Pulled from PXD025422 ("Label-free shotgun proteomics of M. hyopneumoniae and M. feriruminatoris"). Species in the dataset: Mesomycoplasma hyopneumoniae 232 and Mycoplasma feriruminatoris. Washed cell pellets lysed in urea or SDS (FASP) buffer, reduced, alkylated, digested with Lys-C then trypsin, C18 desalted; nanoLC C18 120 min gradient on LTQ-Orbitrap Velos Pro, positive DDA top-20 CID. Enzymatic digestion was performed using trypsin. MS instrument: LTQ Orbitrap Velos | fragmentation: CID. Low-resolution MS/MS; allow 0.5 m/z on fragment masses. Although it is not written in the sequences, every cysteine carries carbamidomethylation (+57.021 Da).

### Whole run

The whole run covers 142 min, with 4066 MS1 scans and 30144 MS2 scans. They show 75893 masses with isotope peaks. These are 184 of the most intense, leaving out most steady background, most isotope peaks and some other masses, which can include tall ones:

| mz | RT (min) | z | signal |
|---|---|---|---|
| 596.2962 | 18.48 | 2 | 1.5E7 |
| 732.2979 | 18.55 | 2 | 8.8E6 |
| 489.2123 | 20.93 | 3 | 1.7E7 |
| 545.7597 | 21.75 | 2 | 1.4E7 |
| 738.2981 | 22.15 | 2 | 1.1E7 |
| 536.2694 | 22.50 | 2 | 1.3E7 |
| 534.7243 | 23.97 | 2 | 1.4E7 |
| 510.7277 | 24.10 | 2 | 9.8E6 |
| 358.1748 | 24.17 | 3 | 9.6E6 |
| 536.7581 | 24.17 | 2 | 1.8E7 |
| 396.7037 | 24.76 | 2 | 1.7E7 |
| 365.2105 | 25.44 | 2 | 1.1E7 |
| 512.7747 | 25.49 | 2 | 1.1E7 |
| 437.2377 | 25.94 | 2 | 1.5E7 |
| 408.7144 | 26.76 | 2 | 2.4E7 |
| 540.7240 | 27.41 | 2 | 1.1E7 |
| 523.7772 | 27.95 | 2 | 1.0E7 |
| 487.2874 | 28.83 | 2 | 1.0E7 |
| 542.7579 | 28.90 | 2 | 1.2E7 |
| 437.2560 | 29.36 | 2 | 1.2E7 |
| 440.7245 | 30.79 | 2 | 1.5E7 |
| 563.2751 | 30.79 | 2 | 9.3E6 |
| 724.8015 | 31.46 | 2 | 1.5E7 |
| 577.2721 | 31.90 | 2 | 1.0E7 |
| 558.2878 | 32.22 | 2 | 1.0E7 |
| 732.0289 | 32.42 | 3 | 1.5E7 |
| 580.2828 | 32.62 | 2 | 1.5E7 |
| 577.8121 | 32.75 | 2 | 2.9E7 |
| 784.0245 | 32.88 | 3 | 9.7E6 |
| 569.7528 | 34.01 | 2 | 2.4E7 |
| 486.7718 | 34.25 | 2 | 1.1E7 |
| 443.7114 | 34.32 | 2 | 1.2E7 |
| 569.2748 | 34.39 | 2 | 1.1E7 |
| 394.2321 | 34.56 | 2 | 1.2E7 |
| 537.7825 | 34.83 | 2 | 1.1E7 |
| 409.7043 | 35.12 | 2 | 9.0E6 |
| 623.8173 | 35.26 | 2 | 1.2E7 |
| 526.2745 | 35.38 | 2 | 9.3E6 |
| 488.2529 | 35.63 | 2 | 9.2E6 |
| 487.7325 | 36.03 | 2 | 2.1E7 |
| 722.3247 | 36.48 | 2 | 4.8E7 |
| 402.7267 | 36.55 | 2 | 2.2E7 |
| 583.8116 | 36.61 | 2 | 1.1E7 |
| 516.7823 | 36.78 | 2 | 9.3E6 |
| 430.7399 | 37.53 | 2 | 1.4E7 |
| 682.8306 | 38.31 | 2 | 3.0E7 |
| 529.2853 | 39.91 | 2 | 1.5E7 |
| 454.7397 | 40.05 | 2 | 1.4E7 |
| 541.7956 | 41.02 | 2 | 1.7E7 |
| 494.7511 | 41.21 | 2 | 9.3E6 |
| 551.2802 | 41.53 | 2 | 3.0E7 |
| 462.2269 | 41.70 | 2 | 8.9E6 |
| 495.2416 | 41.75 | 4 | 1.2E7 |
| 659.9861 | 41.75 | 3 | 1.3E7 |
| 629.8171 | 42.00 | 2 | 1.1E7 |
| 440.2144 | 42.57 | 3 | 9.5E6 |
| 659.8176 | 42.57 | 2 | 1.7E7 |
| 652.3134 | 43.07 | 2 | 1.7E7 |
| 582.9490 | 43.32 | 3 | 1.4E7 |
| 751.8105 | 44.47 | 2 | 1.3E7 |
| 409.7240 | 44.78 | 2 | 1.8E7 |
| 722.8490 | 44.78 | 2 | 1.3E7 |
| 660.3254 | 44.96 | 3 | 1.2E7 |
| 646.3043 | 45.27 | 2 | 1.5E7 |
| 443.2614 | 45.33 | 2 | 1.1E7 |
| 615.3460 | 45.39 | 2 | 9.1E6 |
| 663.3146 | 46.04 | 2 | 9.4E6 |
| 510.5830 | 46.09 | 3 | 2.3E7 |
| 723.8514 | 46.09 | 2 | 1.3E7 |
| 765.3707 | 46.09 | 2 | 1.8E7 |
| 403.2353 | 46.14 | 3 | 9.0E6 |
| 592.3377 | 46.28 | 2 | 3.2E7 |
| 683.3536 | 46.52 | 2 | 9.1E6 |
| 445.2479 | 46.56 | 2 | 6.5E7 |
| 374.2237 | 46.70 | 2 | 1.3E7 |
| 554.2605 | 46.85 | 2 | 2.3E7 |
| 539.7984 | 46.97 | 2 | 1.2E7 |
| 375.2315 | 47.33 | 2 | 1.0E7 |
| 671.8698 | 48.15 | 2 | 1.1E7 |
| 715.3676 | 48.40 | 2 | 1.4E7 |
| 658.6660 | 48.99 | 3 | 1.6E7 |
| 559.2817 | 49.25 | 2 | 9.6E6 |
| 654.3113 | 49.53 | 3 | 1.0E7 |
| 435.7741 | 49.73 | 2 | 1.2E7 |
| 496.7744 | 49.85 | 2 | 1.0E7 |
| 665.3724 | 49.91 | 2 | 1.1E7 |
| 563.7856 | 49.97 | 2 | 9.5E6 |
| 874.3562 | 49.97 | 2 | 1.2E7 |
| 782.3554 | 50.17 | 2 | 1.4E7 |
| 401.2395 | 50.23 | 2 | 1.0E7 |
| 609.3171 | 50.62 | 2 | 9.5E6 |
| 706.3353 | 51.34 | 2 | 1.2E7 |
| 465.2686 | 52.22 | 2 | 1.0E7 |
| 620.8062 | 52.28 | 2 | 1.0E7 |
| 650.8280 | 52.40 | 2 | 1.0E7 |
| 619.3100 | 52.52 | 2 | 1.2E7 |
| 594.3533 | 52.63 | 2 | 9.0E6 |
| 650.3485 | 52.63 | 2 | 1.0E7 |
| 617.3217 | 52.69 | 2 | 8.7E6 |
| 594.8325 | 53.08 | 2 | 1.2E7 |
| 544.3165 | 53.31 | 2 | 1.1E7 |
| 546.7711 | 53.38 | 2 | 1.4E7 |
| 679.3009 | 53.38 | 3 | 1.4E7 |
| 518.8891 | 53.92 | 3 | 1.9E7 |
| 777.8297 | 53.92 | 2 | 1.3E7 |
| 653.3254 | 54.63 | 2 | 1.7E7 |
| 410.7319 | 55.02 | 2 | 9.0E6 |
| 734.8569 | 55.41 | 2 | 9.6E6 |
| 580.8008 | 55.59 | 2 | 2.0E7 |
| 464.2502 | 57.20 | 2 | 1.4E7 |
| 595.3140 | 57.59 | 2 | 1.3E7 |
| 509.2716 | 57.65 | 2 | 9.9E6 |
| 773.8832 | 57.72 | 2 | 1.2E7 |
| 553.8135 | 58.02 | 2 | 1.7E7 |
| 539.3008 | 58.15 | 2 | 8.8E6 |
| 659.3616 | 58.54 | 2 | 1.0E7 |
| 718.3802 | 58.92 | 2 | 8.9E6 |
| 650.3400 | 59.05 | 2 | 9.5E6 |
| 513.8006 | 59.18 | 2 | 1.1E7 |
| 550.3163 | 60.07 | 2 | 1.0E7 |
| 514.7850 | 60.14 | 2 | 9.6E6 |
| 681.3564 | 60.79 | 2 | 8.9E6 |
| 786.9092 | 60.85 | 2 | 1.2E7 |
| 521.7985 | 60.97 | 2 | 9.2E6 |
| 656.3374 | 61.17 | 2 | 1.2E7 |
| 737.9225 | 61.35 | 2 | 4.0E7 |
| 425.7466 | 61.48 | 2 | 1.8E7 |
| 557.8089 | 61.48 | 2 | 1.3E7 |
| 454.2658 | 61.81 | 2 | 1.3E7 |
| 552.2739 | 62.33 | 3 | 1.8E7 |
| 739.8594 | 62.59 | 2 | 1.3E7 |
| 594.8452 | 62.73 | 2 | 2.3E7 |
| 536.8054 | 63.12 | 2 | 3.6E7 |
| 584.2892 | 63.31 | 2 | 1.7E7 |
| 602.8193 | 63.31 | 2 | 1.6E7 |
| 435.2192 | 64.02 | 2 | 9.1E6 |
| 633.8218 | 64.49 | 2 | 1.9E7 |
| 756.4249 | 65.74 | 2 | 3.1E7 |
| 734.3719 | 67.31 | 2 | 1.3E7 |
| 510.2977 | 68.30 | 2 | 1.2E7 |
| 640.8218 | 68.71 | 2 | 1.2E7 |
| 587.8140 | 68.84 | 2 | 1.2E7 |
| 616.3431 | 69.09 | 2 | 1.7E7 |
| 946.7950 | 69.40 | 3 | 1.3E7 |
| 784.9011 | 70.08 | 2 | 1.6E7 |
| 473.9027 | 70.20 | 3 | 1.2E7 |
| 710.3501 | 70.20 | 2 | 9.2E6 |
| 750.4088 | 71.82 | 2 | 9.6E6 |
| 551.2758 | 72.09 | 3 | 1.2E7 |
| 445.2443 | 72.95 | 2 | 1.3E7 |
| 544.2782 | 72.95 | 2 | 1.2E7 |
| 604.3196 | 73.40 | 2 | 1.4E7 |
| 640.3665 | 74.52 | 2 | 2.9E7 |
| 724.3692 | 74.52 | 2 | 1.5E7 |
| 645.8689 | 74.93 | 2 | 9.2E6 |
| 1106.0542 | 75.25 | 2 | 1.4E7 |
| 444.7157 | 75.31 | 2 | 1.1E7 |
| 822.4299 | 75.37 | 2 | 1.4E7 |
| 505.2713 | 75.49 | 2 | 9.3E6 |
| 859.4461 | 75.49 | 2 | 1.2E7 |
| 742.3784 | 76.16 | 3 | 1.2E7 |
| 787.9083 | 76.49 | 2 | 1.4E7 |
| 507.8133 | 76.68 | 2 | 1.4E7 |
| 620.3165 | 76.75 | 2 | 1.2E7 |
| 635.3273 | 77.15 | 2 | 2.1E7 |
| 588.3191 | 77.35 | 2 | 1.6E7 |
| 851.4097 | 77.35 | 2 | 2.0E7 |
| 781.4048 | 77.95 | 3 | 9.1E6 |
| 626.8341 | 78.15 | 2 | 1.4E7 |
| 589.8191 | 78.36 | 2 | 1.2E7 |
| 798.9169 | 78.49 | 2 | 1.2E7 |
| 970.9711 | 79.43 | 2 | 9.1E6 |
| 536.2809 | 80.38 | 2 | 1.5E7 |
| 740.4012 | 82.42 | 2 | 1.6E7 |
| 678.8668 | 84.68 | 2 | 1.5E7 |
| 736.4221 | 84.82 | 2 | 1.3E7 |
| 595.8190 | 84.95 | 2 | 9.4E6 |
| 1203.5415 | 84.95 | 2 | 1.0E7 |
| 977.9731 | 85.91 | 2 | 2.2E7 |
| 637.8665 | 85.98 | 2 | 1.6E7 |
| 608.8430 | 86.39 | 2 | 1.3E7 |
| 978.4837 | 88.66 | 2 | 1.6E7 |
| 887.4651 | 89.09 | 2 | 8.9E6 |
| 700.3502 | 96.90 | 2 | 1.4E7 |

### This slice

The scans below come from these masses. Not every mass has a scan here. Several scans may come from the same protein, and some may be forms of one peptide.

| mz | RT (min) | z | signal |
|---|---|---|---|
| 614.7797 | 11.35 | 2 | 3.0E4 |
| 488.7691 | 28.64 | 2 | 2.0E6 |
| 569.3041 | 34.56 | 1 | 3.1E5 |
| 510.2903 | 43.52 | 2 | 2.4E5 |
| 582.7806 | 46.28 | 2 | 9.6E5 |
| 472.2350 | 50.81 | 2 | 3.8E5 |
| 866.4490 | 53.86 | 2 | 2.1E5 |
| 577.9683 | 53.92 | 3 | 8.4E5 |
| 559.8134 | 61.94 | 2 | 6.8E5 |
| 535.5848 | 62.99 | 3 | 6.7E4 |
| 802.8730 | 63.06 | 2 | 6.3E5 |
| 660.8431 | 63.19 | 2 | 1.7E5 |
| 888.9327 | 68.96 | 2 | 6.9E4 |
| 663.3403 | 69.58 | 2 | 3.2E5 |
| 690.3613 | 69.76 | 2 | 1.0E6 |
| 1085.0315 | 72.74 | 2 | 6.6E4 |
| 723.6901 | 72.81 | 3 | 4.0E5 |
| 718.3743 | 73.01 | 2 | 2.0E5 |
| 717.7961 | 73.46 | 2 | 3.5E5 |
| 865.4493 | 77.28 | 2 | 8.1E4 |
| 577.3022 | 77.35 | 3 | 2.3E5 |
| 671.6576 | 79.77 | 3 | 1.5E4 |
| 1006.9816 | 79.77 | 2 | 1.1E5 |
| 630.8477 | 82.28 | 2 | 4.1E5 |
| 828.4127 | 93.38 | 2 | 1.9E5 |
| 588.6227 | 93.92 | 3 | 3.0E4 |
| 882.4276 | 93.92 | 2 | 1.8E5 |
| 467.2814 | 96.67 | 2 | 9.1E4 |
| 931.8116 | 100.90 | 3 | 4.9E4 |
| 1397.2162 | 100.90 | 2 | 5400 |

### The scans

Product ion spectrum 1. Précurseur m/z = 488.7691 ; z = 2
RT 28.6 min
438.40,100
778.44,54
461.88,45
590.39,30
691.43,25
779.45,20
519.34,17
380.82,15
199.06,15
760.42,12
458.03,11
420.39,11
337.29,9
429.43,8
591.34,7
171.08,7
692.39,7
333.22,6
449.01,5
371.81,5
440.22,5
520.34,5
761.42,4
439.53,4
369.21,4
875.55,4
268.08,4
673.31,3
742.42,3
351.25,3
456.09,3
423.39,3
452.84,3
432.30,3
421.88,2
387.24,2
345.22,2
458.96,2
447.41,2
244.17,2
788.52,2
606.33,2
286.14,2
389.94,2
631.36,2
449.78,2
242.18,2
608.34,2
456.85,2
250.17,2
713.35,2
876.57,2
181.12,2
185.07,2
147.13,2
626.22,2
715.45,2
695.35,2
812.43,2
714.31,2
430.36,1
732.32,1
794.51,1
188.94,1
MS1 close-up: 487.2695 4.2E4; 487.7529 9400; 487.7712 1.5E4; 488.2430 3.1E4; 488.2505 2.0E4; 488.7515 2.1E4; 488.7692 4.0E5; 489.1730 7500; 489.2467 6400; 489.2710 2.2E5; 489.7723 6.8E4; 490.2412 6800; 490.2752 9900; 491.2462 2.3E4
Interpreted peaks:
* 147.13 = y1 +K
* 333.22 = y3 +SV
* 432.30 = y4 +V
* 519.34 = y5 +S
* 590.39 = y6 +A
* 691.43 = y7 +T
* 778.44 = y8 +S
* 875.55 = y9 +P
* 438.40 = y9^2
* 199.06 = b2 +TP
* 286.14 = b3 +S
* 387.24 = b4 +T
* 673.31 = y7-H2O
* 337.29 = y7-H2O^2
* 760.42 = y8-H2O
* 380.82 = y8-H2O^2
* 429.43 = y9-H2O^2
* 268.08 = b3-H2O
* 369.21 = b4-H2O
* 440.22 = b5-H2O
* 171.08 = a2
* 520.34 = y5 13C
* 591.34 = y6 13C
* 692.39 = y7 13C
* 779.45 = y8 13C
* 876.57 = y9 13C
Leading candidate: TPSTASVSVK - firm, 99%

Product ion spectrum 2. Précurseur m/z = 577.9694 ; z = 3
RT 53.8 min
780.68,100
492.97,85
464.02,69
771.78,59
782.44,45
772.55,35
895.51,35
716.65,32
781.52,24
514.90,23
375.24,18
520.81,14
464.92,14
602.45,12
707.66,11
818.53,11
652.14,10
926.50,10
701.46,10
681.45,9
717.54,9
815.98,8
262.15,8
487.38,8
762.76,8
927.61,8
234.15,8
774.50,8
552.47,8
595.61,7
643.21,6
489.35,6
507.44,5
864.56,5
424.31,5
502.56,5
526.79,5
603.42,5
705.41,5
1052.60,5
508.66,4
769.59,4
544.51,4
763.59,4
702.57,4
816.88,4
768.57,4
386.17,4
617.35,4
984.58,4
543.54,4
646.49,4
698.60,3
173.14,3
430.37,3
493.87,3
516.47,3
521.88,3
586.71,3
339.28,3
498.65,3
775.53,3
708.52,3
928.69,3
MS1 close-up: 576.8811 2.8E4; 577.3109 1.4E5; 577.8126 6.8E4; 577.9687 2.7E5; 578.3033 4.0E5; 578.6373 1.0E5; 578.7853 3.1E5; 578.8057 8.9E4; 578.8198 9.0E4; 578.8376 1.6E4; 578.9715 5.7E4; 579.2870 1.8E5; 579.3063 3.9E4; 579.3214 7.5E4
Interpreted peaks:
* 487.38 = y5
* 602.45 = y6 +D
* 701.46 = y7 +V
* 864.56 = y8 +Y
* 1052.60 = y10 +TS
* 526.79 = y10^2
* 595.61 = y11^2 +H
* 652.14 = y12^2 +I
* 716.65 = y13^2 +E
* 780.68 = y14^2 +Q
* 520.81 = y14^3
* 815.98 = y15^2 +A
* 173.14 = b2 +TA
* 430.37 = b4 +QE
* 516.47 = b9^2
* 707.66 = y13-H2O^2
* 603.42 = y6 13C
* 702.57 = y7 13C
Leading candidate: TAQEIHTSYVDAGIVK - firm, 99%

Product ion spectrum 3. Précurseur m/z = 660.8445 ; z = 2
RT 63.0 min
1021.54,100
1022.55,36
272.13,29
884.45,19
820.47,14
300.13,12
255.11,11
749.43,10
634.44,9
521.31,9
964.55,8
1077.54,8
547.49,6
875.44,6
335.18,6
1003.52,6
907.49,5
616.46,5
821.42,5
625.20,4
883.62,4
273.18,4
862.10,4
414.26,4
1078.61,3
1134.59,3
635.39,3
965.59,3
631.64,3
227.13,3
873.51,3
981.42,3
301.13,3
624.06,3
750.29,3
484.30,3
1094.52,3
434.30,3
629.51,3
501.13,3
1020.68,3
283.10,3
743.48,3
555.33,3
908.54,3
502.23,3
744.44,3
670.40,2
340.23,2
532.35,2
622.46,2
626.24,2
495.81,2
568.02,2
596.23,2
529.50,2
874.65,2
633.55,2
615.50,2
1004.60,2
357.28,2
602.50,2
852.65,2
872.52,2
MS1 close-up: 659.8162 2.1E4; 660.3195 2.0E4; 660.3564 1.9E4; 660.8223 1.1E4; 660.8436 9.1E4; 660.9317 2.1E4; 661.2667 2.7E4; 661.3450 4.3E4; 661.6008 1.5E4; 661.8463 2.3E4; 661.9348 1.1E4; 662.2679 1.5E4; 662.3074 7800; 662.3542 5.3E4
Interpreted peaks: no ion series assigned
Leading candidate: unknown

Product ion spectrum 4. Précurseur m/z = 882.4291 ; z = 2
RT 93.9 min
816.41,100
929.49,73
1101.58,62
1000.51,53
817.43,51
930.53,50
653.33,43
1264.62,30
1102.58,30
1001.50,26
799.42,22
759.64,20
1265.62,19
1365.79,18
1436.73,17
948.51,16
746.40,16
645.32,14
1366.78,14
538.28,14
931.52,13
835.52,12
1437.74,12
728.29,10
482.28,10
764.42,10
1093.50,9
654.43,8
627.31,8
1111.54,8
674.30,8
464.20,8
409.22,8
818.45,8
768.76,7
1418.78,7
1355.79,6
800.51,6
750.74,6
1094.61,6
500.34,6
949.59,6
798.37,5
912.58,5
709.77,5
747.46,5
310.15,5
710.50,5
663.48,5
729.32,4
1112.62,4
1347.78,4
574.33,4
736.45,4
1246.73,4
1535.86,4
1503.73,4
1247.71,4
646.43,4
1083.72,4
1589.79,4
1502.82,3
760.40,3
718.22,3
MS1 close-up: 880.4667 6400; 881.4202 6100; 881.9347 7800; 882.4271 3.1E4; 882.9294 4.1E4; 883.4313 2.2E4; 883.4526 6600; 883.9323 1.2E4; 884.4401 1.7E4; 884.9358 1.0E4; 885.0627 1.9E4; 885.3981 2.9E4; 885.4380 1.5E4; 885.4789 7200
Interpreted peaks:
* 409.22 = y3 +FSR
* 538.28 = y4 +E
* 653.33 = y5 +D
* 816.41 = y6 +Y
* 929.49 = y7 +I
* 1000.51 = y8 +A
* 1101.58 = y9 +T
* 1264.62 = y10 +Y
* 1365.79 = y11 +T
* 1436.73 = y12 +A
* 1535.86 = y13 +V
* 500.34 = b5
* 663.48 = b6 +Y
* 764.42 = b7 +T
* 835.52 = b8 +A
* 948.51 = b9 +I
* 1111.54 = b10 +Y
* 1355.79 = b12 +DE
* 1502.82 = b13 +F
* 1589.79 = b14 +S
* 798.37 = y6-H2O
* 799.42 = y6-NH3
* 912.58 = y7-NH3
* 1246.73 = y10-H2O
* 1347.78 = y11-H2O
* 1418.78 = y12-H2O
* 759.64 = y13-H2O^2
* 310.15 = b3-H2O
* 482.28 = b5-H2O
* 645.32 = b6-H2O
* 746.40 = b7-H2O
* 736.45 = a7
* 646.43 = b6-H2O 13C
* 654.43 = y5 13C
* 747.46 = b7-H2O 13C
* 800.51 = y6-NH3 13C
* 817.43 = y6 13C
* 930.53 = y7 13C
* 949.59 = b9 13C
* 1001.50 = y8 13C
* 1102.58 = y9 13C
* 1112.62 = b10 13C
* 1247.71 = y10-H2O 13C
* 1265.62 = y10 13C
* 1366.78 = y11 13C
* 1437.74 = y12 13C
* 1503.73 = b13 13C
Leading candidate: EVVATYTAIYDEFSR - firm, 99%

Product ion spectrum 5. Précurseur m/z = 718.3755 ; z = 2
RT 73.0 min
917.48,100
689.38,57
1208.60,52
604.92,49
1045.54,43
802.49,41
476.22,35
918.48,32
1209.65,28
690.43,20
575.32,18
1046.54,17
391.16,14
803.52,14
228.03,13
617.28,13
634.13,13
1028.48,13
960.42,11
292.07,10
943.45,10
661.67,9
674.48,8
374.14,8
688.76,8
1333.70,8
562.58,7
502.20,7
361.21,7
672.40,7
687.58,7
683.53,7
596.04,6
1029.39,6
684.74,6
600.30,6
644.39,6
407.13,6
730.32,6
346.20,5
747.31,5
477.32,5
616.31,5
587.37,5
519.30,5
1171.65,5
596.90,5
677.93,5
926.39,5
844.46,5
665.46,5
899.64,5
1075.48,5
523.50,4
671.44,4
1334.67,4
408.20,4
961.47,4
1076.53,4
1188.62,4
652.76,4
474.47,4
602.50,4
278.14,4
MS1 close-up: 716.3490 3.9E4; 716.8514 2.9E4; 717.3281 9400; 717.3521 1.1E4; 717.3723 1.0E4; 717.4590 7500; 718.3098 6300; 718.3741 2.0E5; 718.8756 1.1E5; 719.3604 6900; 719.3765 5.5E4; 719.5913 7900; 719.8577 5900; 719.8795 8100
Interpreted peaks:
* 361.21 = y3 +LTK
* 476.22 = y4 +D
* 575.32 = y5 +V
* 689.38 = y6 +N
* 802.49 = y7 +L
* 917.48 = y8 +D
* 1045.54 = y9 +Q
* 1208.60 = y10 +Y
* 604.92 = y10^2
* 661.67 = y11^2 +N
* 228.03 = b2 +LN
* 391.16 = b3 +Y
* 519.30 = b4 +Q
* 634.13 = b5 +D
* 747.31 = b6 +L
* 960.42 = b8 +NV
* 1075.48 = b9 +D
* 1188.62 = b10 +L
* 671.44 = y6-H2O
* 672.40 = y6-NH3
* 1028.48 = y9-NH3
* 374.14 = b3-NH3
* 502.20 = b4-NH3
* 616.31 = b5-H2O
* 617.28 = b5-NH3
* 730.32 = b6-NH3
* 844.46 = b7-NH3
* 943.45 = b8-NH3
* 1171.65 = b10-NH3
* 477.32 = y4 13C
* 690.43 = y6 13C
* 803.52 = y7 13C
* 918.48 = y8 13C
* 961.47 = b8 13C
* 1029.39 = y9-NH3 13C
* 1046.54 = y9 13C
* 1209.65 = y10 13C
Leading candidate: LNYQDLNVDLTK - firm, 99%

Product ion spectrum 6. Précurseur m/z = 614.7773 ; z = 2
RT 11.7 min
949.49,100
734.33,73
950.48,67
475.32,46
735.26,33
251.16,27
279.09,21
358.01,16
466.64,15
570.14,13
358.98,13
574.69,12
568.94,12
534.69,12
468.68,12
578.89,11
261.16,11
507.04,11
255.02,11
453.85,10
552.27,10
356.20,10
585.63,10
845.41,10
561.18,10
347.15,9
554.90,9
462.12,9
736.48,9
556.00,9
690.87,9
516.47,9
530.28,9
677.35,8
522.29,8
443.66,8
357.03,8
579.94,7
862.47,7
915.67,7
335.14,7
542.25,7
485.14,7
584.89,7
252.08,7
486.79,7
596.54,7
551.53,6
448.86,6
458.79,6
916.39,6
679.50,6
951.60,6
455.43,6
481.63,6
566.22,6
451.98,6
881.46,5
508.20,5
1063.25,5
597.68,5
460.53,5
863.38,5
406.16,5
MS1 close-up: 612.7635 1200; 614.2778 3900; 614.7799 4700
Interpreted peaks: no ion series assigned
Leading candidate: unidentified

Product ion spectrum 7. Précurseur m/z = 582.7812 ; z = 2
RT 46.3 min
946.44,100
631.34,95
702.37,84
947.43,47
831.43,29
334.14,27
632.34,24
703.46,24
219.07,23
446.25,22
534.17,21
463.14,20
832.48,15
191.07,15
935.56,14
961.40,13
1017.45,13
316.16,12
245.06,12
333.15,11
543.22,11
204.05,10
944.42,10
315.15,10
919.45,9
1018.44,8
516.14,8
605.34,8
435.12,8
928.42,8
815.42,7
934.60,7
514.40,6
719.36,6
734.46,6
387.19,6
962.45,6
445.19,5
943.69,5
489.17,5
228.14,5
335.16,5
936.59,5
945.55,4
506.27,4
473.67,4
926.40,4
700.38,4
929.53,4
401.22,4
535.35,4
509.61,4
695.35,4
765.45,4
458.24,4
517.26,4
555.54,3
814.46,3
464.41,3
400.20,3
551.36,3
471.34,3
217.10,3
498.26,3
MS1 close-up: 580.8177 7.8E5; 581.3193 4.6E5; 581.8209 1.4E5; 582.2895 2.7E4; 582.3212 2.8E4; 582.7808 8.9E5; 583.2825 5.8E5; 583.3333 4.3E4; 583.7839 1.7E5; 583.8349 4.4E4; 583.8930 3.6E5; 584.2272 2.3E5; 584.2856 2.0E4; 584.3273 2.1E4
Interpreted peaks:
* 204.05 = y2 +GK
* 333.15 = y3 +E
* 446.25 = y4 +L
* 631.34 = y6 +AN
* 702.37 = y7 +A
* 831.43 = y8 +E
* 946.44 = y9 +D
* 473.67 = y9^2
* 1017.45 = y10 +A
* 219.07 = b2 +FA
* 334.14 = b3 +D
* 463.14 = b4 +E
* 534.17 = b5 +A
* 605.34 = b6 +A
* 719.36 = b7 +N
* 961.40 = b9 +LE
* 1018.44 = b10 +G
* 315.15 = y3-H2O
* 543.22 = y5-NH3
* 928.42 = y9-H2O
* 445.19 = b4-H2O
* 516.14 = b5-H2O
* 815.42 = b8-NH3
* 944.42 = b9-NH3
* 191.07 = a2
* 435.12 = a4
* 316.16 = b3-H2O or y3-NH3
* 517.26 = b5-H2O 13C
* 535.35 = b5 13C
* 632.34 = y6 13C
* 703.46 = y7 13C
* 832.48 = y8 13C
* 929.53 = y9-H2O 13C
* 945.55 = b9-NH3 13C
* 947.43 = y9 13C
* 962.45 = b9 13C
Leading candidate: FADEAANLEGK - firm, 99%

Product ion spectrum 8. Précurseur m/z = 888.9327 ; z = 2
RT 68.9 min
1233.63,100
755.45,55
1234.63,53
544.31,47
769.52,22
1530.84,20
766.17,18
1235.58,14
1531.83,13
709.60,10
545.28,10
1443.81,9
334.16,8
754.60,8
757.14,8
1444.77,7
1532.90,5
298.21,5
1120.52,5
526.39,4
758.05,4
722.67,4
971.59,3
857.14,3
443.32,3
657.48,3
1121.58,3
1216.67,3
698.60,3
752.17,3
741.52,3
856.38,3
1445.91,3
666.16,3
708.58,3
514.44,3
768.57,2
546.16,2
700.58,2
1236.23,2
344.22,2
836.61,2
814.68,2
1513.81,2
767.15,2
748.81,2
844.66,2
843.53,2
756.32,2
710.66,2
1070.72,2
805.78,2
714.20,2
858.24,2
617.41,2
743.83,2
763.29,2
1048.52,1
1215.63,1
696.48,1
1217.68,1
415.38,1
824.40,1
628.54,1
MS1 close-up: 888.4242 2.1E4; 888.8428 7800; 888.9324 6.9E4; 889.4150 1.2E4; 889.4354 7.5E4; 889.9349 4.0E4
Interpreted peaks:
* 334.16 = y3 +SPM
* 544.31 = y5 +PL
* 657.48 = y6 +I
* 700.58 = y12^2
* 1120.52 = b9
* 1233.63 = b10 +I
* 1443.81 = b12 +PL
* 1530.84 = b13 +S
* 766.17 = b13^2
* 526.39 = y5-H2O
* 768.57 = y7-H2O
* 1215.63 = b10-H2O
* 1216.67 = b10-NH3
* 1513.81 = b13-NH3
* 545.28 = y5 13C
* 1121.58 = b9 13C
* 1217.68 = b10-NH3 13C
* 1234.63 = b10 13C
* 1444.77 = b12 13C
* 1531.83 = b13 13C
Leading candidate: YVDTNNRQEIPLSPM - firm, 99%

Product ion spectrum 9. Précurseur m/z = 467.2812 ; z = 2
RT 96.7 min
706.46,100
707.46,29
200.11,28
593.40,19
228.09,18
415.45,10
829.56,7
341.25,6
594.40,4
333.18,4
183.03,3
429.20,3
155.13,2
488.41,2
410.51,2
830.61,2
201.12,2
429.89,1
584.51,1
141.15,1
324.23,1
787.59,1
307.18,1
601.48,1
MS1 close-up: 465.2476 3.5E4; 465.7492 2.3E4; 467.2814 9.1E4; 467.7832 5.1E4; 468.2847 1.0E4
Interpreted peaks:
* 333.18 = y2 +WK
* 593.40 = y4 +FL
* 706.46 = y5 +L
* 228.09 = b2 +NI
* 341.25 = b3 +L
* 488.41 = b4 +F
* 601.48 = b5 +L
* 429.20 = y3-NH3
* 200.11 = a2
* 594.40 = y4 13C
* 707.46 = y5 13C
Leading candidate: NILFLWK - firm, 99%

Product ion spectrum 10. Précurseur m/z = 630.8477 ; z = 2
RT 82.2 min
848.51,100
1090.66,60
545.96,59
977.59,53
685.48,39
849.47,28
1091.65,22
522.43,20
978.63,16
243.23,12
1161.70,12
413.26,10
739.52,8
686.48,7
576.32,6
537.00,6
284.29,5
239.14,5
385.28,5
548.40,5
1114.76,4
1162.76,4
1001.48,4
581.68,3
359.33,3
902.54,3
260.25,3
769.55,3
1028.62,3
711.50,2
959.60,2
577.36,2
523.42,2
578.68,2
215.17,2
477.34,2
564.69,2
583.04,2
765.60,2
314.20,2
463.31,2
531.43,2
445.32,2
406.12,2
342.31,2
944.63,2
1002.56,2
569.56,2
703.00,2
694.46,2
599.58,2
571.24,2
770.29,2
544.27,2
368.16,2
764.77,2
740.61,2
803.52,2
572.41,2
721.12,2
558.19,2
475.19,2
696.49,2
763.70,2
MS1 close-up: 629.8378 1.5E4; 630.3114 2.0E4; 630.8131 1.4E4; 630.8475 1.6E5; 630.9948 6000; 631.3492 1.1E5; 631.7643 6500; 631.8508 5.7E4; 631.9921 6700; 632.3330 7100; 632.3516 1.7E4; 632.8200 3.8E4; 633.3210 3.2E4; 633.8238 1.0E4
Interpreted peaks:
* 260.25 = y2 +LK
* 359.33 = y3 +V
* 522.43 = y4 +Y
* 685.48 = y5 +Y
* 848.51 = y6 +Y
* 977.59 = y7 +E
* 1090.66 = y8 +L
* 545.96 = y8^2
* 1161.70 = y9 +A
* 284.29 = b3 +VAL
* 413.26 = b4 +E
* 576.32 = b5 +Y
* 739.52 = b6 +Y
* 902.54 = b7 +Y
* 1001.48 = b8 +V
* 1114.76 = b9 +L
* 243.23 = y2-NH3
* 959.60 = y7-H2O
* 385.28 = a4
* 548.40 = a5
* 711.50 = a6
* 523.42 = y4 13C
* 577.36 = b5 13C
* 686.48 = y5 13C
* 740.61 = b6 13C
* 849.47 = y6 13C
* 978.63 = y7 13C
* 1002.56 = b8 13C
* 1091.65 = y8 13C
* 1162.76 = y9 13C
Leading candidate: VALEYYYVLK - firm, 99%

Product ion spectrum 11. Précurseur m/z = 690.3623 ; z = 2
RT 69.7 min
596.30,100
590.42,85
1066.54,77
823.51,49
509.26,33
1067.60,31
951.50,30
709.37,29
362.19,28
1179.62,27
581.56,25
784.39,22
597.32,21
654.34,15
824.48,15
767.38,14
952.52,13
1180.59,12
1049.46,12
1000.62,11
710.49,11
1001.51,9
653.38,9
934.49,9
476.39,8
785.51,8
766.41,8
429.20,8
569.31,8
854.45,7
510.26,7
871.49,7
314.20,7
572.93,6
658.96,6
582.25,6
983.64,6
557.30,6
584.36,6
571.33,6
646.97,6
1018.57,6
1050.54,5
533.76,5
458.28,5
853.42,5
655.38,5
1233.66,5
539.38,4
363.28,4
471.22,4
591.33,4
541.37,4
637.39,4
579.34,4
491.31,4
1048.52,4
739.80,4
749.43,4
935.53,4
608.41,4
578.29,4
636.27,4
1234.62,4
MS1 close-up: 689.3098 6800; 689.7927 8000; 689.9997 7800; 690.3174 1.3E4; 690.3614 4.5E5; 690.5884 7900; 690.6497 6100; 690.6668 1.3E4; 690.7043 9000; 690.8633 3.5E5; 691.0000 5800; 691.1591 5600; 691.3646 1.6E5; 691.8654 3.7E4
Interpreted peaks:
* 362.19 = y3 +SQK
* 509.26 = y4 +F
* 596.30 = y5 +S
* 709.37 = y6 +L
* 823.51 = y7 +N
* 951.50 = y8 +Q
* 476.39 = y8^2
* 1066.54 = y9 +D
* 533.76 = y9^2
* 1179.62 = y10 +I
* 590.42 = y10^2
* 646.97 = y11^2 +L
* 314.20 = b3 +SLI
* 429.20 = b4 +D
* 557.30 = b5 +Q
* 784.39 = b7 +NL
* 871.49 = b8 +S
* 1018.57 = b9 +F
* 1233.66 = b11 +SQ
* 491.31 = y4-H2O
* 578.29 = y5-H2O
* 579.34 = y5-NH3
* 934.49 = y8-NH3
* 1048.52 = y9-H2O
* 1049.46 = y9-NH3
* 539.38 = b5-H2O
* 653.38 = b6-H2O
* 654.34 = b6-NH3
* 766.41 = b7-H2O
* 767.38 = b7-NH3
* 853.42 = b8-H2O
* 854.45 = b8-NH3
* 1000.62 = b9-H2O
* 363.28 = y3 13C
* 510.26 = y4 13C
* 597.32 = y5 13C
* 655.38 = b6-NH3 13C
* 710.49 = y6 13C
* 785.51 = b7 13C
* 824.48 = y7 13C
* 935.53 = y8-NH3 13C
* 952.52 = y8 13C
* 1050.54 = y9-NH3 13C
* 1067.60 = y9 13C
* 1180.59 = y10 13C
* 1234.62 = b11 13C
Leading candidate: SLIDQNLSFSQK - firm, 99%

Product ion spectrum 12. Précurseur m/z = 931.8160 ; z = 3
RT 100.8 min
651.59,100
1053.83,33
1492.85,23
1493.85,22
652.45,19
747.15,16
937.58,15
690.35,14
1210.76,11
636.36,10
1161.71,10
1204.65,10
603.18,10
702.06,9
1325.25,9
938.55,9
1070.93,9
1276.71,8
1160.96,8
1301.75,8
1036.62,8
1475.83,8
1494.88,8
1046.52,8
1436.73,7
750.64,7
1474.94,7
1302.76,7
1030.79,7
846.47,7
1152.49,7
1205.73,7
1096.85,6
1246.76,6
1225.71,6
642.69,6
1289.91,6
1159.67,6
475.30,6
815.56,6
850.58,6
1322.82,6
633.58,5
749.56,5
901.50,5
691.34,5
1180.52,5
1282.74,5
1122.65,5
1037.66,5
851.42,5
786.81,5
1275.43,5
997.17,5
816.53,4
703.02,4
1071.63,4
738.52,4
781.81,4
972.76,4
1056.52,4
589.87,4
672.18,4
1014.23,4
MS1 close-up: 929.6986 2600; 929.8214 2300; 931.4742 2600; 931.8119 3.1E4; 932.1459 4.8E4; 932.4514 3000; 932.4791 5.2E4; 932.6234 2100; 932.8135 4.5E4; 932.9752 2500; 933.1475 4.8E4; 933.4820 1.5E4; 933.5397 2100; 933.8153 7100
Interpreted peaks:
* 636.36 = y5
* 749.56 = y6 +I
* 850.58 = y7 +T
* 937.58 = y8 +S
* 1036.62 = y9 +V
* 1204.65 = y11 +PA
* 603.18 = y11^2
* 1301.75 = y12 +P
* 651.59 = y12^2
* 702.06 = y13^2 +T
* 1096.85 = y20^2
* 1160.96 = y21^2 +Q
* 815.56 = b8
* 1276.71 = b12
* 1492.85 = b14 +DT
* 747.15 = b14^2
* 1159.67 = b11-H2O
* 1475.83 = b14-NH3
* 938.55 = y8 13C
* 1037.66 = y9 13C
* 1205.73 = y11 13C
* 1302.76 = y12 13C
* 1493.85 = b14 13C
Leading candidate: VIGFGQNVTNFVDTPPAVSTINFEAR - firm, 99%

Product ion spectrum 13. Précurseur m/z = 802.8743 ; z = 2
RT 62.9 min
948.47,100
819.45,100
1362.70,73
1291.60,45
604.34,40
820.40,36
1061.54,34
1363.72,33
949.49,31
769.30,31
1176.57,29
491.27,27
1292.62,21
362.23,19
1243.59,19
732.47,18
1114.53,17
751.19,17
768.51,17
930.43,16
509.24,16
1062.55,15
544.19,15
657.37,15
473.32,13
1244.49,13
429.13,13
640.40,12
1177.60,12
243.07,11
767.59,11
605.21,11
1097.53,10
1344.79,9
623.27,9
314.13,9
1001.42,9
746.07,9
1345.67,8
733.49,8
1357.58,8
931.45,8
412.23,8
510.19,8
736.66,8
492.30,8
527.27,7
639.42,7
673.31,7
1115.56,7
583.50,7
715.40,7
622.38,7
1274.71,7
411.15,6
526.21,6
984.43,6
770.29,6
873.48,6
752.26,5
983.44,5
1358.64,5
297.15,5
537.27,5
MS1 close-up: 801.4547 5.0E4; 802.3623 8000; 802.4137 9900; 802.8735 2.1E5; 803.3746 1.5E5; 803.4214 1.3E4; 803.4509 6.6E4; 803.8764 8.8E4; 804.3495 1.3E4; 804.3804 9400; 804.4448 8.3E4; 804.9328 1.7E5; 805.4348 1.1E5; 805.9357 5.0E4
Interpreted peaks:
* 362.23 = y3 +NTK
* 491.27 = y4 +E
* 604.34 = y5 +L
* 732.47 = y6 +Q
* 819.45 = y7 +S
* 948.47 = y8 +E
* 1061.54 = y9 +L
* 1176.57 = y10 +D
* 1291.60 = y11 +D
* 1362.70 = y12 +A
* 746.07 = y13^2 +Q
* 243.07 = b2 +NQ
* 314.13 = b3 +A
* 429.13 = b4 +D
* 544.19 = b5 +D
* 657.37 = b6 +L
* 873.48 = b8 +ES
* 1001.42 = b9 +Q
* 1114.53 = b10 +L
* 1243.59 = b11 +E
* 1357.58 = b12 +N
* 473.32 = y4-H2O
* 715.40 = y6-NH3
* 930.43 = y8-H2O
* 1274.71 = y11-NH3
* 297.15 = b3-NH3
* 411.15 = b4-H2O
* 412.23 = b4-NH3
* 526.21 = b5-H2O
* 527.27 = b5-NH3
* 639.42 = b6-H2O
* 640.40 = b6-NH3
* 769.30 = b7-NH3
* 983.44 = b9-H2O
* 984.43 = b9-NH3
* 1097.53 = b10-NH3
* 492.30 = y4 13C
* 605.21 = y5 13C
* 733.49 = y6 13C
* 770.29 = b7-NH3 13C
* 820.40 = y7 13C
* 949.49 = y8 13C
* 1062.55 = y9 13C
* 1115.56 = b10 13C
* 1177.60 = y10 13C
* 1244.49 = b11 13C
* 1292.62 = y11 13C
* 1358.64 = b12 13C
* 1363.72 = y12 13C
Leading candidate: NQADDLESQLENTK - firm, 99%

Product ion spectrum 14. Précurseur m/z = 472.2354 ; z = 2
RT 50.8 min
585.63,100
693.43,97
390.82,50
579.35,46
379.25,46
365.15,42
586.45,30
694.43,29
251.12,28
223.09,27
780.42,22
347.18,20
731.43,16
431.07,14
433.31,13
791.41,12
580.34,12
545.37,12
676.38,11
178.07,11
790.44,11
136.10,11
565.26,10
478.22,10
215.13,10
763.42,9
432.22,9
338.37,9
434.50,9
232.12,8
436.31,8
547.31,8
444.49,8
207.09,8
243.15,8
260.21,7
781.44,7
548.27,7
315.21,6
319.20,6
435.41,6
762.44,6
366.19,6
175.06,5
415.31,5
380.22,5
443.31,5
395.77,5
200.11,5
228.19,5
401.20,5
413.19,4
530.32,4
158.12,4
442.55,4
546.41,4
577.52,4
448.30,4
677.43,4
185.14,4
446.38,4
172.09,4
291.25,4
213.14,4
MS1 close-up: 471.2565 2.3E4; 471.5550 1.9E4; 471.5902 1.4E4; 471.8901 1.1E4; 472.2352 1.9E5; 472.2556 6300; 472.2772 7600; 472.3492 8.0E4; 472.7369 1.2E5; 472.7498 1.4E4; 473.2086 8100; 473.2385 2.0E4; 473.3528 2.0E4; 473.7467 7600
Interpreted peaks:
* 175.06 = y1 +R
* 232.12 = y2 +G
* 379.25 = y3 +F
* 579.35 = y5 +LS
* 693.43 = y6 +N
* 780.42 = y7 +S
* 390.82 = y7^2
* 251.12 = b2 +YS
* 365.15 = b3 +N
* 478.22 = b4 +L
* 565.26 = b5 +S
* 158.12 = y1-NH3
* 215.13 = y2-NH3
* 448.30 = y4-H2O
* 676.38 = y6-NH3
* 338.37 = y6-H2O^2
* 762.44 = y7-H2O
* 763.42 = y7-NH3
* 347.18 = b3-H2O
* 547.31 = b5-H2O
* 223.09 = a2
* 366.19 = b3 13C
* 380.22 = y3 13C
* 580.34 = y5 13C
* 677.43 = y6-NH3 13C
* 694.43 = y6 13C
* 781.44 = y7 13C
Leading candidate: YSNLSFGR - good, 95%

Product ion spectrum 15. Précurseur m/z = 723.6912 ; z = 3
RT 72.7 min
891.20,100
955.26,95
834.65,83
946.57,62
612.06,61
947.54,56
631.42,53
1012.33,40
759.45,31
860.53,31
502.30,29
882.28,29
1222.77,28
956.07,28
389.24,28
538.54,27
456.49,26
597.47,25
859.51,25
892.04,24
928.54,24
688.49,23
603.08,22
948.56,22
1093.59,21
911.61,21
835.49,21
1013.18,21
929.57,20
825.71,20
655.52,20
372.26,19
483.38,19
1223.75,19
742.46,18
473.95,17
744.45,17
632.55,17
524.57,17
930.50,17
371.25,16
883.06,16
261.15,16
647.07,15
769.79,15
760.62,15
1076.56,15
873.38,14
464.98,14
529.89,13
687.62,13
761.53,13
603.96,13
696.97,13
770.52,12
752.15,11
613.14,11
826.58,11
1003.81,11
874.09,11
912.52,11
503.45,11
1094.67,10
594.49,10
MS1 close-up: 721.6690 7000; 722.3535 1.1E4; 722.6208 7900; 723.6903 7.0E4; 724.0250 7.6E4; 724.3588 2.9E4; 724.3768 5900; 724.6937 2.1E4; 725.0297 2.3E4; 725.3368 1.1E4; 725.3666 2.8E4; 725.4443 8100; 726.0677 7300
Interpreted peaks:
* 261.15 = y2 +NK
* 389.24 = y3 +Q
* 502.30 = y4 +L
* 631.42 = y5 +E
* 759.45 = y6 +Q
* 860.53 = y7 +T
* 947.54 = y8 +S
* 1076.56 = y9 +E
* 483.38 = b4
* 597.47 = b5 +N
* 744.45 = b6 +F
* 859.51 = b7 +D
* 946.57 = b8 +S
* 473.95 = b8^2
* 1093.59 = b9 +F
* 1222.77 = b10 +E
* 612.06 = b10^2
* 655.52 = b11^2 +S
* 834.65 = b14^2 +TQE
* 891.20 = b15^2 +L
* 955.26 = b16^2 +Q
* 1012.33 = b17^2 +N
* 371.25 = y3-H2O
* 372.26 = y3-NH3
* 742.46 = y6-NH3
* 928.54 = b8-H2O
* 696.97 = b12-H2O^2
* 503.45 = y4 13C
* 632.55 = y5 13C
* 760.62 = y6 13C
* 948.56 = y8 13C
* 1094.67 = b9 13C
* 1223.75 = b10 13C
Leading candidate: RVNINFDSFESTQELQNK - firm, 99%

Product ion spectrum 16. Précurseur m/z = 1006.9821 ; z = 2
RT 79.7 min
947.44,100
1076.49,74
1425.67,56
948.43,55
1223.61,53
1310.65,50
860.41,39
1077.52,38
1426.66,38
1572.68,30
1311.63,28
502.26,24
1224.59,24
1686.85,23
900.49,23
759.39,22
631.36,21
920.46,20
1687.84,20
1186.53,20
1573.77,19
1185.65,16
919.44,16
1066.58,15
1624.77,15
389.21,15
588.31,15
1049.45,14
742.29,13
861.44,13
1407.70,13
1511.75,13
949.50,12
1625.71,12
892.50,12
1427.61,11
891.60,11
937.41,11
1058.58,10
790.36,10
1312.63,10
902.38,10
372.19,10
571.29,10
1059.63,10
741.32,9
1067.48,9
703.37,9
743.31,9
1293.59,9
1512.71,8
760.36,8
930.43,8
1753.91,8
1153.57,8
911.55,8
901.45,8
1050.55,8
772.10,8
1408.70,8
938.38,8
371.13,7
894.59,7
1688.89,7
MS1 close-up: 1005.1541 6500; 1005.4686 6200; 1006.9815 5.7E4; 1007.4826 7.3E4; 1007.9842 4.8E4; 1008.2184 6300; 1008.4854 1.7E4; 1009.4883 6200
Compared with scan 15, this peptide measures about 156.10 Da lighter. Shared peaks include scan 15's y3, y4, y5, y6, y7, y8 and y9. Shifted by that mass: scan 15's b6 to 588.31 (b5 here), b7 to 703.37 (b6 here), b8 to 790.36 (b7 here), b9 to 937.41 (b8 here), b10 to 1066.58 (b9 here).
Interpreted peaks:
* 389.21 = y3 +QNK
* 502.26 = y4 +L
* 631.36 = y5 +E
* 759.39 = y6 +Q
* 860.41 = y7 +T
* 947.44 = y8 +S
* 1076.49 = y9 +E
* 1223.61 = y10 +F
* 1310.65 = y11 +S
* 1425.67 = y12 +D
* 1572.68 = y13 +F
* 1686.85 = y14 +N
* 900.49 = y15^2 +I
* 588.31 = b5
* 703.37 = b6 +D
* 790.36 = b7 +S
* 937.41 = b8 +F
* 1066.58 = b9 +E
* 1153.57 = b10 +S
* 1511.75 = b13 +TQE
* 1624.77 = b14 +L
* 371.13 = y3-H2O
* 372.19 = y3-NH3
* 741.32 = y6-H2O
* 742.29 = y6-NH3
* 930.43 = y8-NH3
* 1058.58 = y9-H2O
* 1293.59 = y11-NH3
* 1407.70 = y12-H2O
* 891.60 = y15-H2O^2
* 571.29 = b5-NH3
* 919.44 = b8-H2O
* 920.46 = b8-NH3
* 1049.45 = b9-NH3
* 760.36 = y6 13C
* 861.44 = y7 13C
* 938.38 = b8 13C
* 948.43 = y8 13C
* 1050.55 = b9-NH3 13C
* 1067.48 = b9 13C
* 1077.52 = y9 13C
* 1224.59 = y10 13C
* 1311.63 = y11 13C
* 1426.66 = y12 13C
* 1512.71 = b13 13C
* 1573.77 = y13 13C
* 1625.71 = b14 13C
* 1687.84 = y14 13C
Leading candidate: VNINFDSFESTQELQNK - firm, 99%

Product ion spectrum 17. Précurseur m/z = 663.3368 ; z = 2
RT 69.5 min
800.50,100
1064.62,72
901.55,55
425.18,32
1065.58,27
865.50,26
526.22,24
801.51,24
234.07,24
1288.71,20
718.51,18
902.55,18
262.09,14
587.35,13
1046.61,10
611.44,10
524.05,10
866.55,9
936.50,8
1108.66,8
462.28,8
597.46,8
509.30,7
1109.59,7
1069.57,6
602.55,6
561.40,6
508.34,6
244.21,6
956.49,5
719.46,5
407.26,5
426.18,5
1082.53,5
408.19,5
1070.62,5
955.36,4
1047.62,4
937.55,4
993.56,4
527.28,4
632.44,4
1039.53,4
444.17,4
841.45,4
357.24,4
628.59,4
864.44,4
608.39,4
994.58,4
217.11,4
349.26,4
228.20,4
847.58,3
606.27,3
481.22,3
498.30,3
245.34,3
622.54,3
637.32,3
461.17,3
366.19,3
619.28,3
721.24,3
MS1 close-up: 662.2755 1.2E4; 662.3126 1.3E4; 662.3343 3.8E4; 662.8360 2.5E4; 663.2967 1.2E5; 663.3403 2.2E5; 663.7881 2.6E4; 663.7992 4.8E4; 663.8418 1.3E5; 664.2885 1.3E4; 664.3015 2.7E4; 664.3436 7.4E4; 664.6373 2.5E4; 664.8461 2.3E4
Interpreted peaks:
* 349.26 = y3 +DSK
* 462.28 = y4 +I
* 561.40 = y5 +V
* 632.44 = y6 +A
* 800.50 = y8 +PA
* 901.55 = y9 +T
* 1064.62 = y10 +Y
* 262.09 = b2 +NF
* 425.18 = b3 +Y
* 526.22 = b4 +T
* 864.44 = b8
* 217.11 = y2-NH3
* 444.17 = y4-H2O
* 1046.61 = y10-H2O
* 524.05 = y10-H2O^2
* 244.21 = b2-H2O
* 407.26 = b3-H2O
* 508.34 = b4-H2O
* 509.30 = b4-NH3
* 606.27 = b5-NH3
* 498.30 = a4
* 234.07 = y2 or a2
* 426.18 = b3 13C
* 527.28 = b4 13C
* 801.51 = y8 13C
* 902.55 = y9 13C
* 1065.58 = y10 13C
Leading candidate: NFYTPAAVIDSK - good, 90%

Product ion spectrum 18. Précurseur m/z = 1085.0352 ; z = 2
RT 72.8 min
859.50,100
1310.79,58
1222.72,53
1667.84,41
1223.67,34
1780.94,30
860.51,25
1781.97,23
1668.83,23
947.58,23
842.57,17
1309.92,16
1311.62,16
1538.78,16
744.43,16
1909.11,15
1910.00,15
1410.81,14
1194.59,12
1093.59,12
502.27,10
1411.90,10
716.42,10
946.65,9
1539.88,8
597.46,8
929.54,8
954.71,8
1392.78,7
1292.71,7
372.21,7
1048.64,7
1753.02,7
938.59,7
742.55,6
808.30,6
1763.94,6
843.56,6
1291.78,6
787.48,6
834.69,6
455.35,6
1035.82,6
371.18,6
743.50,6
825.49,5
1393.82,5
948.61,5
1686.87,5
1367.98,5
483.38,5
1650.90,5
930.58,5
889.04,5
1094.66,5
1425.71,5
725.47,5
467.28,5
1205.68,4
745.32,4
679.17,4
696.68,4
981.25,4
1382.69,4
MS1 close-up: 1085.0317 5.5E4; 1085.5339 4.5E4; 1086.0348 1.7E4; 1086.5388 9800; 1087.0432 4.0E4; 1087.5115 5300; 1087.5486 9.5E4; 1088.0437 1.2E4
Same neutral mass as scan 15, in a different charge state and at about the same time. Recurring here: that scan's b6, b7, b8, b9, b10, y4, y7 and y8.
Interpreted peaks:
* 502.27 = y4
* 860.51 = y7 +TQE
* 947.58 = y8 +S
* 1223.67 = y10 +FE
* 1310.79 = y11 +S
* 1425.71 = y12 +D
* 1686.87 = y14 +NF
* 483.38 = b4
* 597.46 = b5 +N
* 744.43 = b6 +F
* 859.50 = b7 +D
* 946.65 = b8 +S
* 1093.59 = b9 +F
* 1222.72 = b10 +E
* 1410.81 = b12 +ST
* 1538.78 = b13 +Q
* 1667.84 = b14 +E
* 1780.94 = b15 +L
* 1909.11 = b16 +Q
* 372.21 = y3-NH3
* 742.55 = y6-NH3
* 1291.78 = b11-H2O
* 1392.78 = b12-H2O
* 1650.90 = b14-NH3
* 1763.94 = b15-NH3
* 455.35 = a4
* 716.42 = a6
* 1194.59 = a10
* 1382.69 = a12
* 1753.02 = a15
* 842.57 = b7-NH3 or y7-H2O
* 745.32 = b6 13C
* 948.61 = y8 13C
* 1094.66 = b9 13C
* 1311.62 = y11 13C
* 1411.90 = b12 13C
* 1539.88 = b13 13C
* 1781.97 = b15 13C
* 1910.00 = b16 13C
Leading candidate: RVNINFDSFESTQELQNK - firm, 99%

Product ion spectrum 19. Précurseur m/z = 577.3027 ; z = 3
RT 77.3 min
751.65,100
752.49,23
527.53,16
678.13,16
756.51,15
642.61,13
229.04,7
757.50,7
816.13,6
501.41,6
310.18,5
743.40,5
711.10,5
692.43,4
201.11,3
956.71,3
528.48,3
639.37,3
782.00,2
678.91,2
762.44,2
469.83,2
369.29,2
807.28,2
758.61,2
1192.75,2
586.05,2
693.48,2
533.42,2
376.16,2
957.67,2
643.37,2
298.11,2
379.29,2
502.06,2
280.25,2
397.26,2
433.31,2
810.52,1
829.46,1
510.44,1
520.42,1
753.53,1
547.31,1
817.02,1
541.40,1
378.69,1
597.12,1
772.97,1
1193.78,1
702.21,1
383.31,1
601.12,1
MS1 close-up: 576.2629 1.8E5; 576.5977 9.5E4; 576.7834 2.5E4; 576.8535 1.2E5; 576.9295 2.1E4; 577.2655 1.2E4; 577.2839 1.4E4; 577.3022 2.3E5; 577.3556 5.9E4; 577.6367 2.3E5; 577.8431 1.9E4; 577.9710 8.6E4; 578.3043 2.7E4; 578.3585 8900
Interpreted peaks:
* 310.18 = y2 +YK
* 692.43 = y6
* 642.61 = y11^2
* 678.13 = y12^2 +A
* 751.65 = y13^2 +F
* 501.41 = y13^3
* 816.13 = y14^2 +E
* 229.04 = b2 +VE
* 711.10 = b13^2
* 201.11 = a2
* 693.48 = y6 13C
Leading candidate: VEFALNNLHPGLDYK - firm, 99%

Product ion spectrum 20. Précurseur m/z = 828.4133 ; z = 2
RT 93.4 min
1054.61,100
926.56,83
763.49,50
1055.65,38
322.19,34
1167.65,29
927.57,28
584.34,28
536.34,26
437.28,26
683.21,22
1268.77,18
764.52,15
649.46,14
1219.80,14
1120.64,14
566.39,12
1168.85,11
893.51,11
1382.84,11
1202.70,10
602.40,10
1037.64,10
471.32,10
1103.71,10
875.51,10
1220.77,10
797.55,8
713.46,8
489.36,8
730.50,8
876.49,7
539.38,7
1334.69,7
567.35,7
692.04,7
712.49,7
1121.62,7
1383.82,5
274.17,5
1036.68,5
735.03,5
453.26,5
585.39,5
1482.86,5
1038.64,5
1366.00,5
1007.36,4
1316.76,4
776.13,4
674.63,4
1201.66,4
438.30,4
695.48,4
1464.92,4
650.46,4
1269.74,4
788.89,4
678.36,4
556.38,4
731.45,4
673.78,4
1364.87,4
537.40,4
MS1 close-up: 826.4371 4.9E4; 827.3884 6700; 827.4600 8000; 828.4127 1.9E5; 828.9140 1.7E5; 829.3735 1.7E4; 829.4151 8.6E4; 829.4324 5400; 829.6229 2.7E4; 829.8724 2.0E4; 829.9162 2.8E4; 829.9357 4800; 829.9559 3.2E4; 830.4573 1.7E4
Interpreted peaks:
* 322.19 = y2 +FR
* 437.28 = y3 +D
* 536.34 = y4 +V
* 649.46 = y5 +I
* 763.49 = y6 +N
* 926.56 = y7 +Y
* 1054.61 = y8 +Q
* 1167.65 = y9 +L
* 1268.77 = y10 +T
* 1382.84 = y11 +N
* 692.04 = y11^2
* 274.17 = b2 +SW
* 489.36 = b4 +NT
* 602.40 = b5 +L
* 730.50 = b6 +Q
* 893.51 = b7 +Y
* 1120.64 = b9 +NI
* 1219.80 = b10 +V
* 1334.69 = b11 +D
* 1036.68 = y8-H2O
* 1037.64 = y8-NH3
* 1364.87 = y11-H2O
* 471.32 = b4-H2O
* 584.34 = b5-H2O
* 712.49 = b6-H2O
* 713.46 = b6-NH3
* 875.51 = b7-H2O
* 1201.66 = b10-H2O
* 1202.70 = b10-NH3
* 1316.76 = b11-H2O
* 438.30 = y3 13C
* 537.40 = y4 13C
* 650.46 = y5 13C
* 731.45 = b6 13C
* 764.52 = y6 13C
* 927.57 = y7 13C
* 1038.64 = y8-NH3 13C
* 1055.65 = y8 13C
* 1121.62 = b9 13C
* 1220.77 = b10 13C
* 1269.74 = y10 13C
* 1383.82 = y11 13C
Leading candidate: SWNTLQYNIVDFR - firm, 99%

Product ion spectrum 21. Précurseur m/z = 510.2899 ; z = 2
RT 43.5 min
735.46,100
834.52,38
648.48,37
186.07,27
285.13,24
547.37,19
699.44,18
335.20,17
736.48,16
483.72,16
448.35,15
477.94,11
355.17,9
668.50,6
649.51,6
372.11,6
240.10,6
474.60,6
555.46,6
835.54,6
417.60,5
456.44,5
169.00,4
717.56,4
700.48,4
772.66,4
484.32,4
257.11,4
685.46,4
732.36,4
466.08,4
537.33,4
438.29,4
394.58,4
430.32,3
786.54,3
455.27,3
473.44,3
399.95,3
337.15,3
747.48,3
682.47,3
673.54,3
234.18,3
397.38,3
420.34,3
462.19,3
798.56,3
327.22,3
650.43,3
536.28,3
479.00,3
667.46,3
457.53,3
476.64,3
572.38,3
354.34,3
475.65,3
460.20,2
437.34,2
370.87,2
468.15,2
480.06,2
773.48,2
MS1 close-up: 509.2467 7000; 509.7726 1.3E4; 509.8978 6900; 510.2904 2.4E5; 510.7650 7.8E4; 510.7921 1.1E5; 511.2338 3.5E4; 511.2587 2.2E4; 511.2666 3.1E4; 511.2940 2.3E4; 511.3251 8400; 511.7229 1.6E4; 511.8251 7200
Interpreted peaks:
* 234.18 = y2 +SK
* 335.20 = y3 +T
* 448.35 = y4 +L
* 547.37 = y5 +V
* 648.48 = y6 +T
* 735.46 = y7 +S
* 834.52 = y8 +V
* 186.07 = b2 +AN
* 285.13 = b3 +V
* 372.11 = b4 +S
* 572.38 = b6 +TV
* 685.46 = b7 +L
* 786.54 = b8 +T
* 430.32 = y4-H2O
* 169.00 = b2-NH3
* 355.17 = b4-NH3
* 455.27 = b5-H2O
* 667.46 = b7-H2O
* 257.11 = a3
* 649.51 = y6 13C
* 736.48 = y7 13C
* 835.54 = y8 13C
Leading candidate: ANVSTVLTSK - firm, 99%

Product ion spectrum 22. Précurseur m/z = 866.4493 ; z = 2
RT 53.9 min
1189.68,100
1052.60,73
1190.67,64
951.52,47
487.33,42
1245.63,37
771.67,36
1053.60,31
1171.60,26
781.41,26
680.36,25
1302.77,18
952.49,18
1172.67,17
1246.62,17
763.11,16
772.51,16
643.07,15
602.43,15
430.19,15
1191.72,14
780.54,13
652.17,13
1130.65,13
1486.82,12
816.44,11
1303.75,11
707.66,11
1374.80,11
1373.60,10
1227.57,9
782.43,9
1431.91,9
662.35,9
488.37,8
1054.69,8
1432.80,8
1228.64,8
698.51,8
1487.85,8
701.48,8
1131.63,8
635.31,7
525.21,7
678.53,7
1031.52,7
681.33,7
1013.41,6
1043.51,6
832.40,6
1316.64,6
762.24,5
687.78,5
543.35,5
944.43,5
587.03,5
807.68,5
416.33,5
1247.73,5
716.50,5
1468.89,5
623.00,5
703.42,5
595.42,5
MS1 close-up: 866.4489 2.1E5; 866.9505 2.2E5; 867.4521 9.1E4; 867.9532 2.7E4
The same neutral mass as scan 2, in a different charge state and at about the same time. Recurring here: scan 2's y5, y6, y7, y10, y11^2, y12^2, y13^2 and y14^2.
Interpreted peaks:
* 416.33 = y4
* 487.33 = y5 +A
* 602.43 = y6 +D
* 701.48 = y7 +V
* 951.52 = y9 +SY
* 1052.60 = y10 +T
* 1189.68 = y11 +H
* 595.42 = y11^2
* 1302.77 = y12 +I
* 652.17 = y12^2
* 1431.91 = y13 +E
* 716.50 = y13^2
* 780.54 = y14^2 +Q
* 430.19 = b4
* 543.35 = b5 +I
* 680.36 = b6 +H
* 781.41 = b7 +T
* 1031.52 = b9 +SY
* 1130.65 = b10 +V
* 1245.63 = b11 +D
* 1316.64 = b12 +A
* 1373.60 = b13 +G
* 1486.82 = b14 +I
* 1171.60 = y11-H2O
* 643.07 = y12-H2O^2
* 707.66 = y13-H2O^2
* 771.67 = y14-H2O^2
* 525.21 = b5-H2O
* 662.35 = b6-H2O
* 1013.41 = b9-H2O
* 1227.57 = b11-H2O
* 1468.89 = b14-H2O
* 488.37 = y5 13C
* 681.33 = b6 13C
* 782.43 = b7 13C
* 952.49 = y9 13C
* 1053.60 = y10 13C
* 1131.63 = b10 13C
* 1190.67 = y11 13C
* 1246.62 = b11 13C
* 1303.75 = y12 13C
* 1374.80 = b13 13C
* 1432.80 = y13 13C
* 1487.85 = b14 13C
Leading candidate: TAQEIHTSYVDAGIVK - firm, 99%

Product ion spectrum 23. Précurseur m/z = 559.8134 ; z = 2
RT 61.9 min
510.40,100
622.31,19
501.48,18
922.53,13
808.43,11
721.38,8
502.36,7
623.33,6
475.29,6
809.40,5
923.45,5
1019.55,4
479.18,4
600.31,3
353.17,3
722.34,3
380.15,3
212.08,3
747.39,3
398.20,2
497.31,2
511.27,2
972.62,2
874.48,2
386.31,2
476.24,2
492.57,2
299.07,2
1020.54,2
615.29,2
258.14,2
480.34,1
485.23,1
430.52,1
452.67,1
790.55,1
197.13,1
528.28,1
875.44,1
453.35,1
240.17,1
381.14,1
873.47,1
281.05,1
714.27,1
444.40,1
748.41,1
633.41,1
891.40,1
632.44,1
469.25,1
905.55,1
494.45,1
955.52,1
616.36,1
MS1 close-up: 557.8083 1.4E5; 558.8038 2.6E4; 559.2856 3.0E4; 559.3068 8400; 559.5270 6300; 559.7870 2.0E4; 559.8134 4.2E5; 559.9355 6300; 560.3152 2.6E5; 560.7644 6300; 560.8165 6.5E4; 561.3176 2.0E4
Interpreted peaks:
* 475.29 = y4
* 622.31 = y5 +F
* 721.38 = y6 +V
* 808.43 = y7 +S
* 922.53 = y8 +N
* 1019.55 = y9 +P
* 510.40 = y9^2
* 398.20 = b4
* 497.31 = b5 +V
* 972.62 = b9
* 501.48 = y9-H2O^2
* 380.15 = b4-H2O
* 479.18 = b5-H2O
* 476.24 = y4 13C
* 623.33 = y5 13C
* 722.34 = y6 13C
* 809.40 = y7 13C
* 923.45 = y8 13C
* 1020.54 = y9 13C
Leading candidate: VPNSVFSLQK - firm, 99%

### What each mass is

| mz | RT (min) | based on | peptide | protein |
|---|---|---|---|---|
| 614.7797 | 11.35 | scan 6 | unknown | - |
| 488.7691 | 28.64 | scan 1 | TPSTASVSVK | mhp447 |
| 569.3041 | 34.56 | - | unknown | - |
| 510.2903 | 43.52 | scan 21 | ANVSTVLTSK | - |
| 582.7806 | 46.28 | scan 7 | FADEAANLEGK | mhp447 |
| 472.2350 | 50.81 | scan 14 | YSNLSFGR | mhp447 |
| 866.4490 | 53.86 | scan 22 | TAQEIHTSYVDAGIVK | mhp447 |
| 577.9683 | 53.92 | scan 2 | TAQEIHTSYVDAGIVK | mhp447 |
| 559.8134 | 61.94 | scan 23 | VPNSVFSLQK | mhp447 |
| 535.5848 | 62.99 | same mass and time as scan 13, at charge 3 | NQADDLESQLENTK | mhp447 |
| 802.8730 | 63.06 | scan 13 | NQADDLESQLENTK | mhp447 |
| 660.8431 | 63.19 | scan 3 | unknown | - |
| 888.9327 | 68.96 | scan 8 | YVDTNNRQEIPLSPM | mhp447 |
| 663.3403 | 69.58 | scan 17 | NFYTPAAVIDSK | mhp447 |
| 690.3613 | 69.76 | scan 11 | SLIDQNLSFSQK | mhp447 |
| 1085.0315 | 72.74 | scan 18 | RVNINFDSFESTQELQNK | mhp447 |
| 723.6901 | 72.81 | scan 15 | RVNINFDSFESTQELQNK | mhp447 |
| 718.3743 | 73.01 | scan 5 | LNYQDLNVDLTK | mhp447 |
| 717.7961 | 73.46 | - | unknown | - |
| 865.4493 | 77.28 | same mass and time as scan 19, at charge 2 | VEFALNNLHPGLDYK | mhp447 |
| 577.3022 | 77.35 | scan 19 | VEFALNNLHPGLDYK | mhp447 |
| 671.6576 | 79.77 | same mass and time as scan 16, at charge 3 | VNINFDSFESTQELQNK | mhp447 |
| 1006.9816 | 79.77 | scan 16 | VNINFDSFESTQELQNK | mhp447 |
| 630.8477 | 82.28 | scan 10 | VALEYYYVLK | mhp447 |
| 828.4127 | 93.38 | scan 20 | SWNTLQYNIVDFR | mhp447 |
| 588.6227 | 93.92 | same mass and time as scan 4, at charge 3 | EVVATYTAIYDEFSR | mhp447 |
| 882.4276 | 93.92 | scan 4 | EVVATYTAIYDEFSR | mhp447 |
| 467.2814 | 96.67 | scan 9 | NILFLWK | mhp447 |
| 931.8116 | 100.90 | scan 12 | VIGFGQNVTNFVDTPPAVSTINFEAR | mhp447 |
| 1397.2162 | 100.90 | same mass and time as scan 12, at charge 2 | VIGFGQNVTNFVDTPPAVSTINFEAR | mhp447 |

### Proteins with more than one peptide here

- Scans 1, 2, 4, 5, 7, 8, 9, 10, 11, 12, 13, 14, 15, 16, 17, 18, 19, 20, 22 and 23: 18 peptides of DUF1410 domain-containing protein (mhp447, Q600K8, Mesomycoplasma hyopneumoniae). These scans cover residues 45-57, 80-91, 97-111, 119-126, 147-193, 195-234, 238-252, 258-272, 306-335, 395-406, 482-491 and 498-504 of its 3969 residues.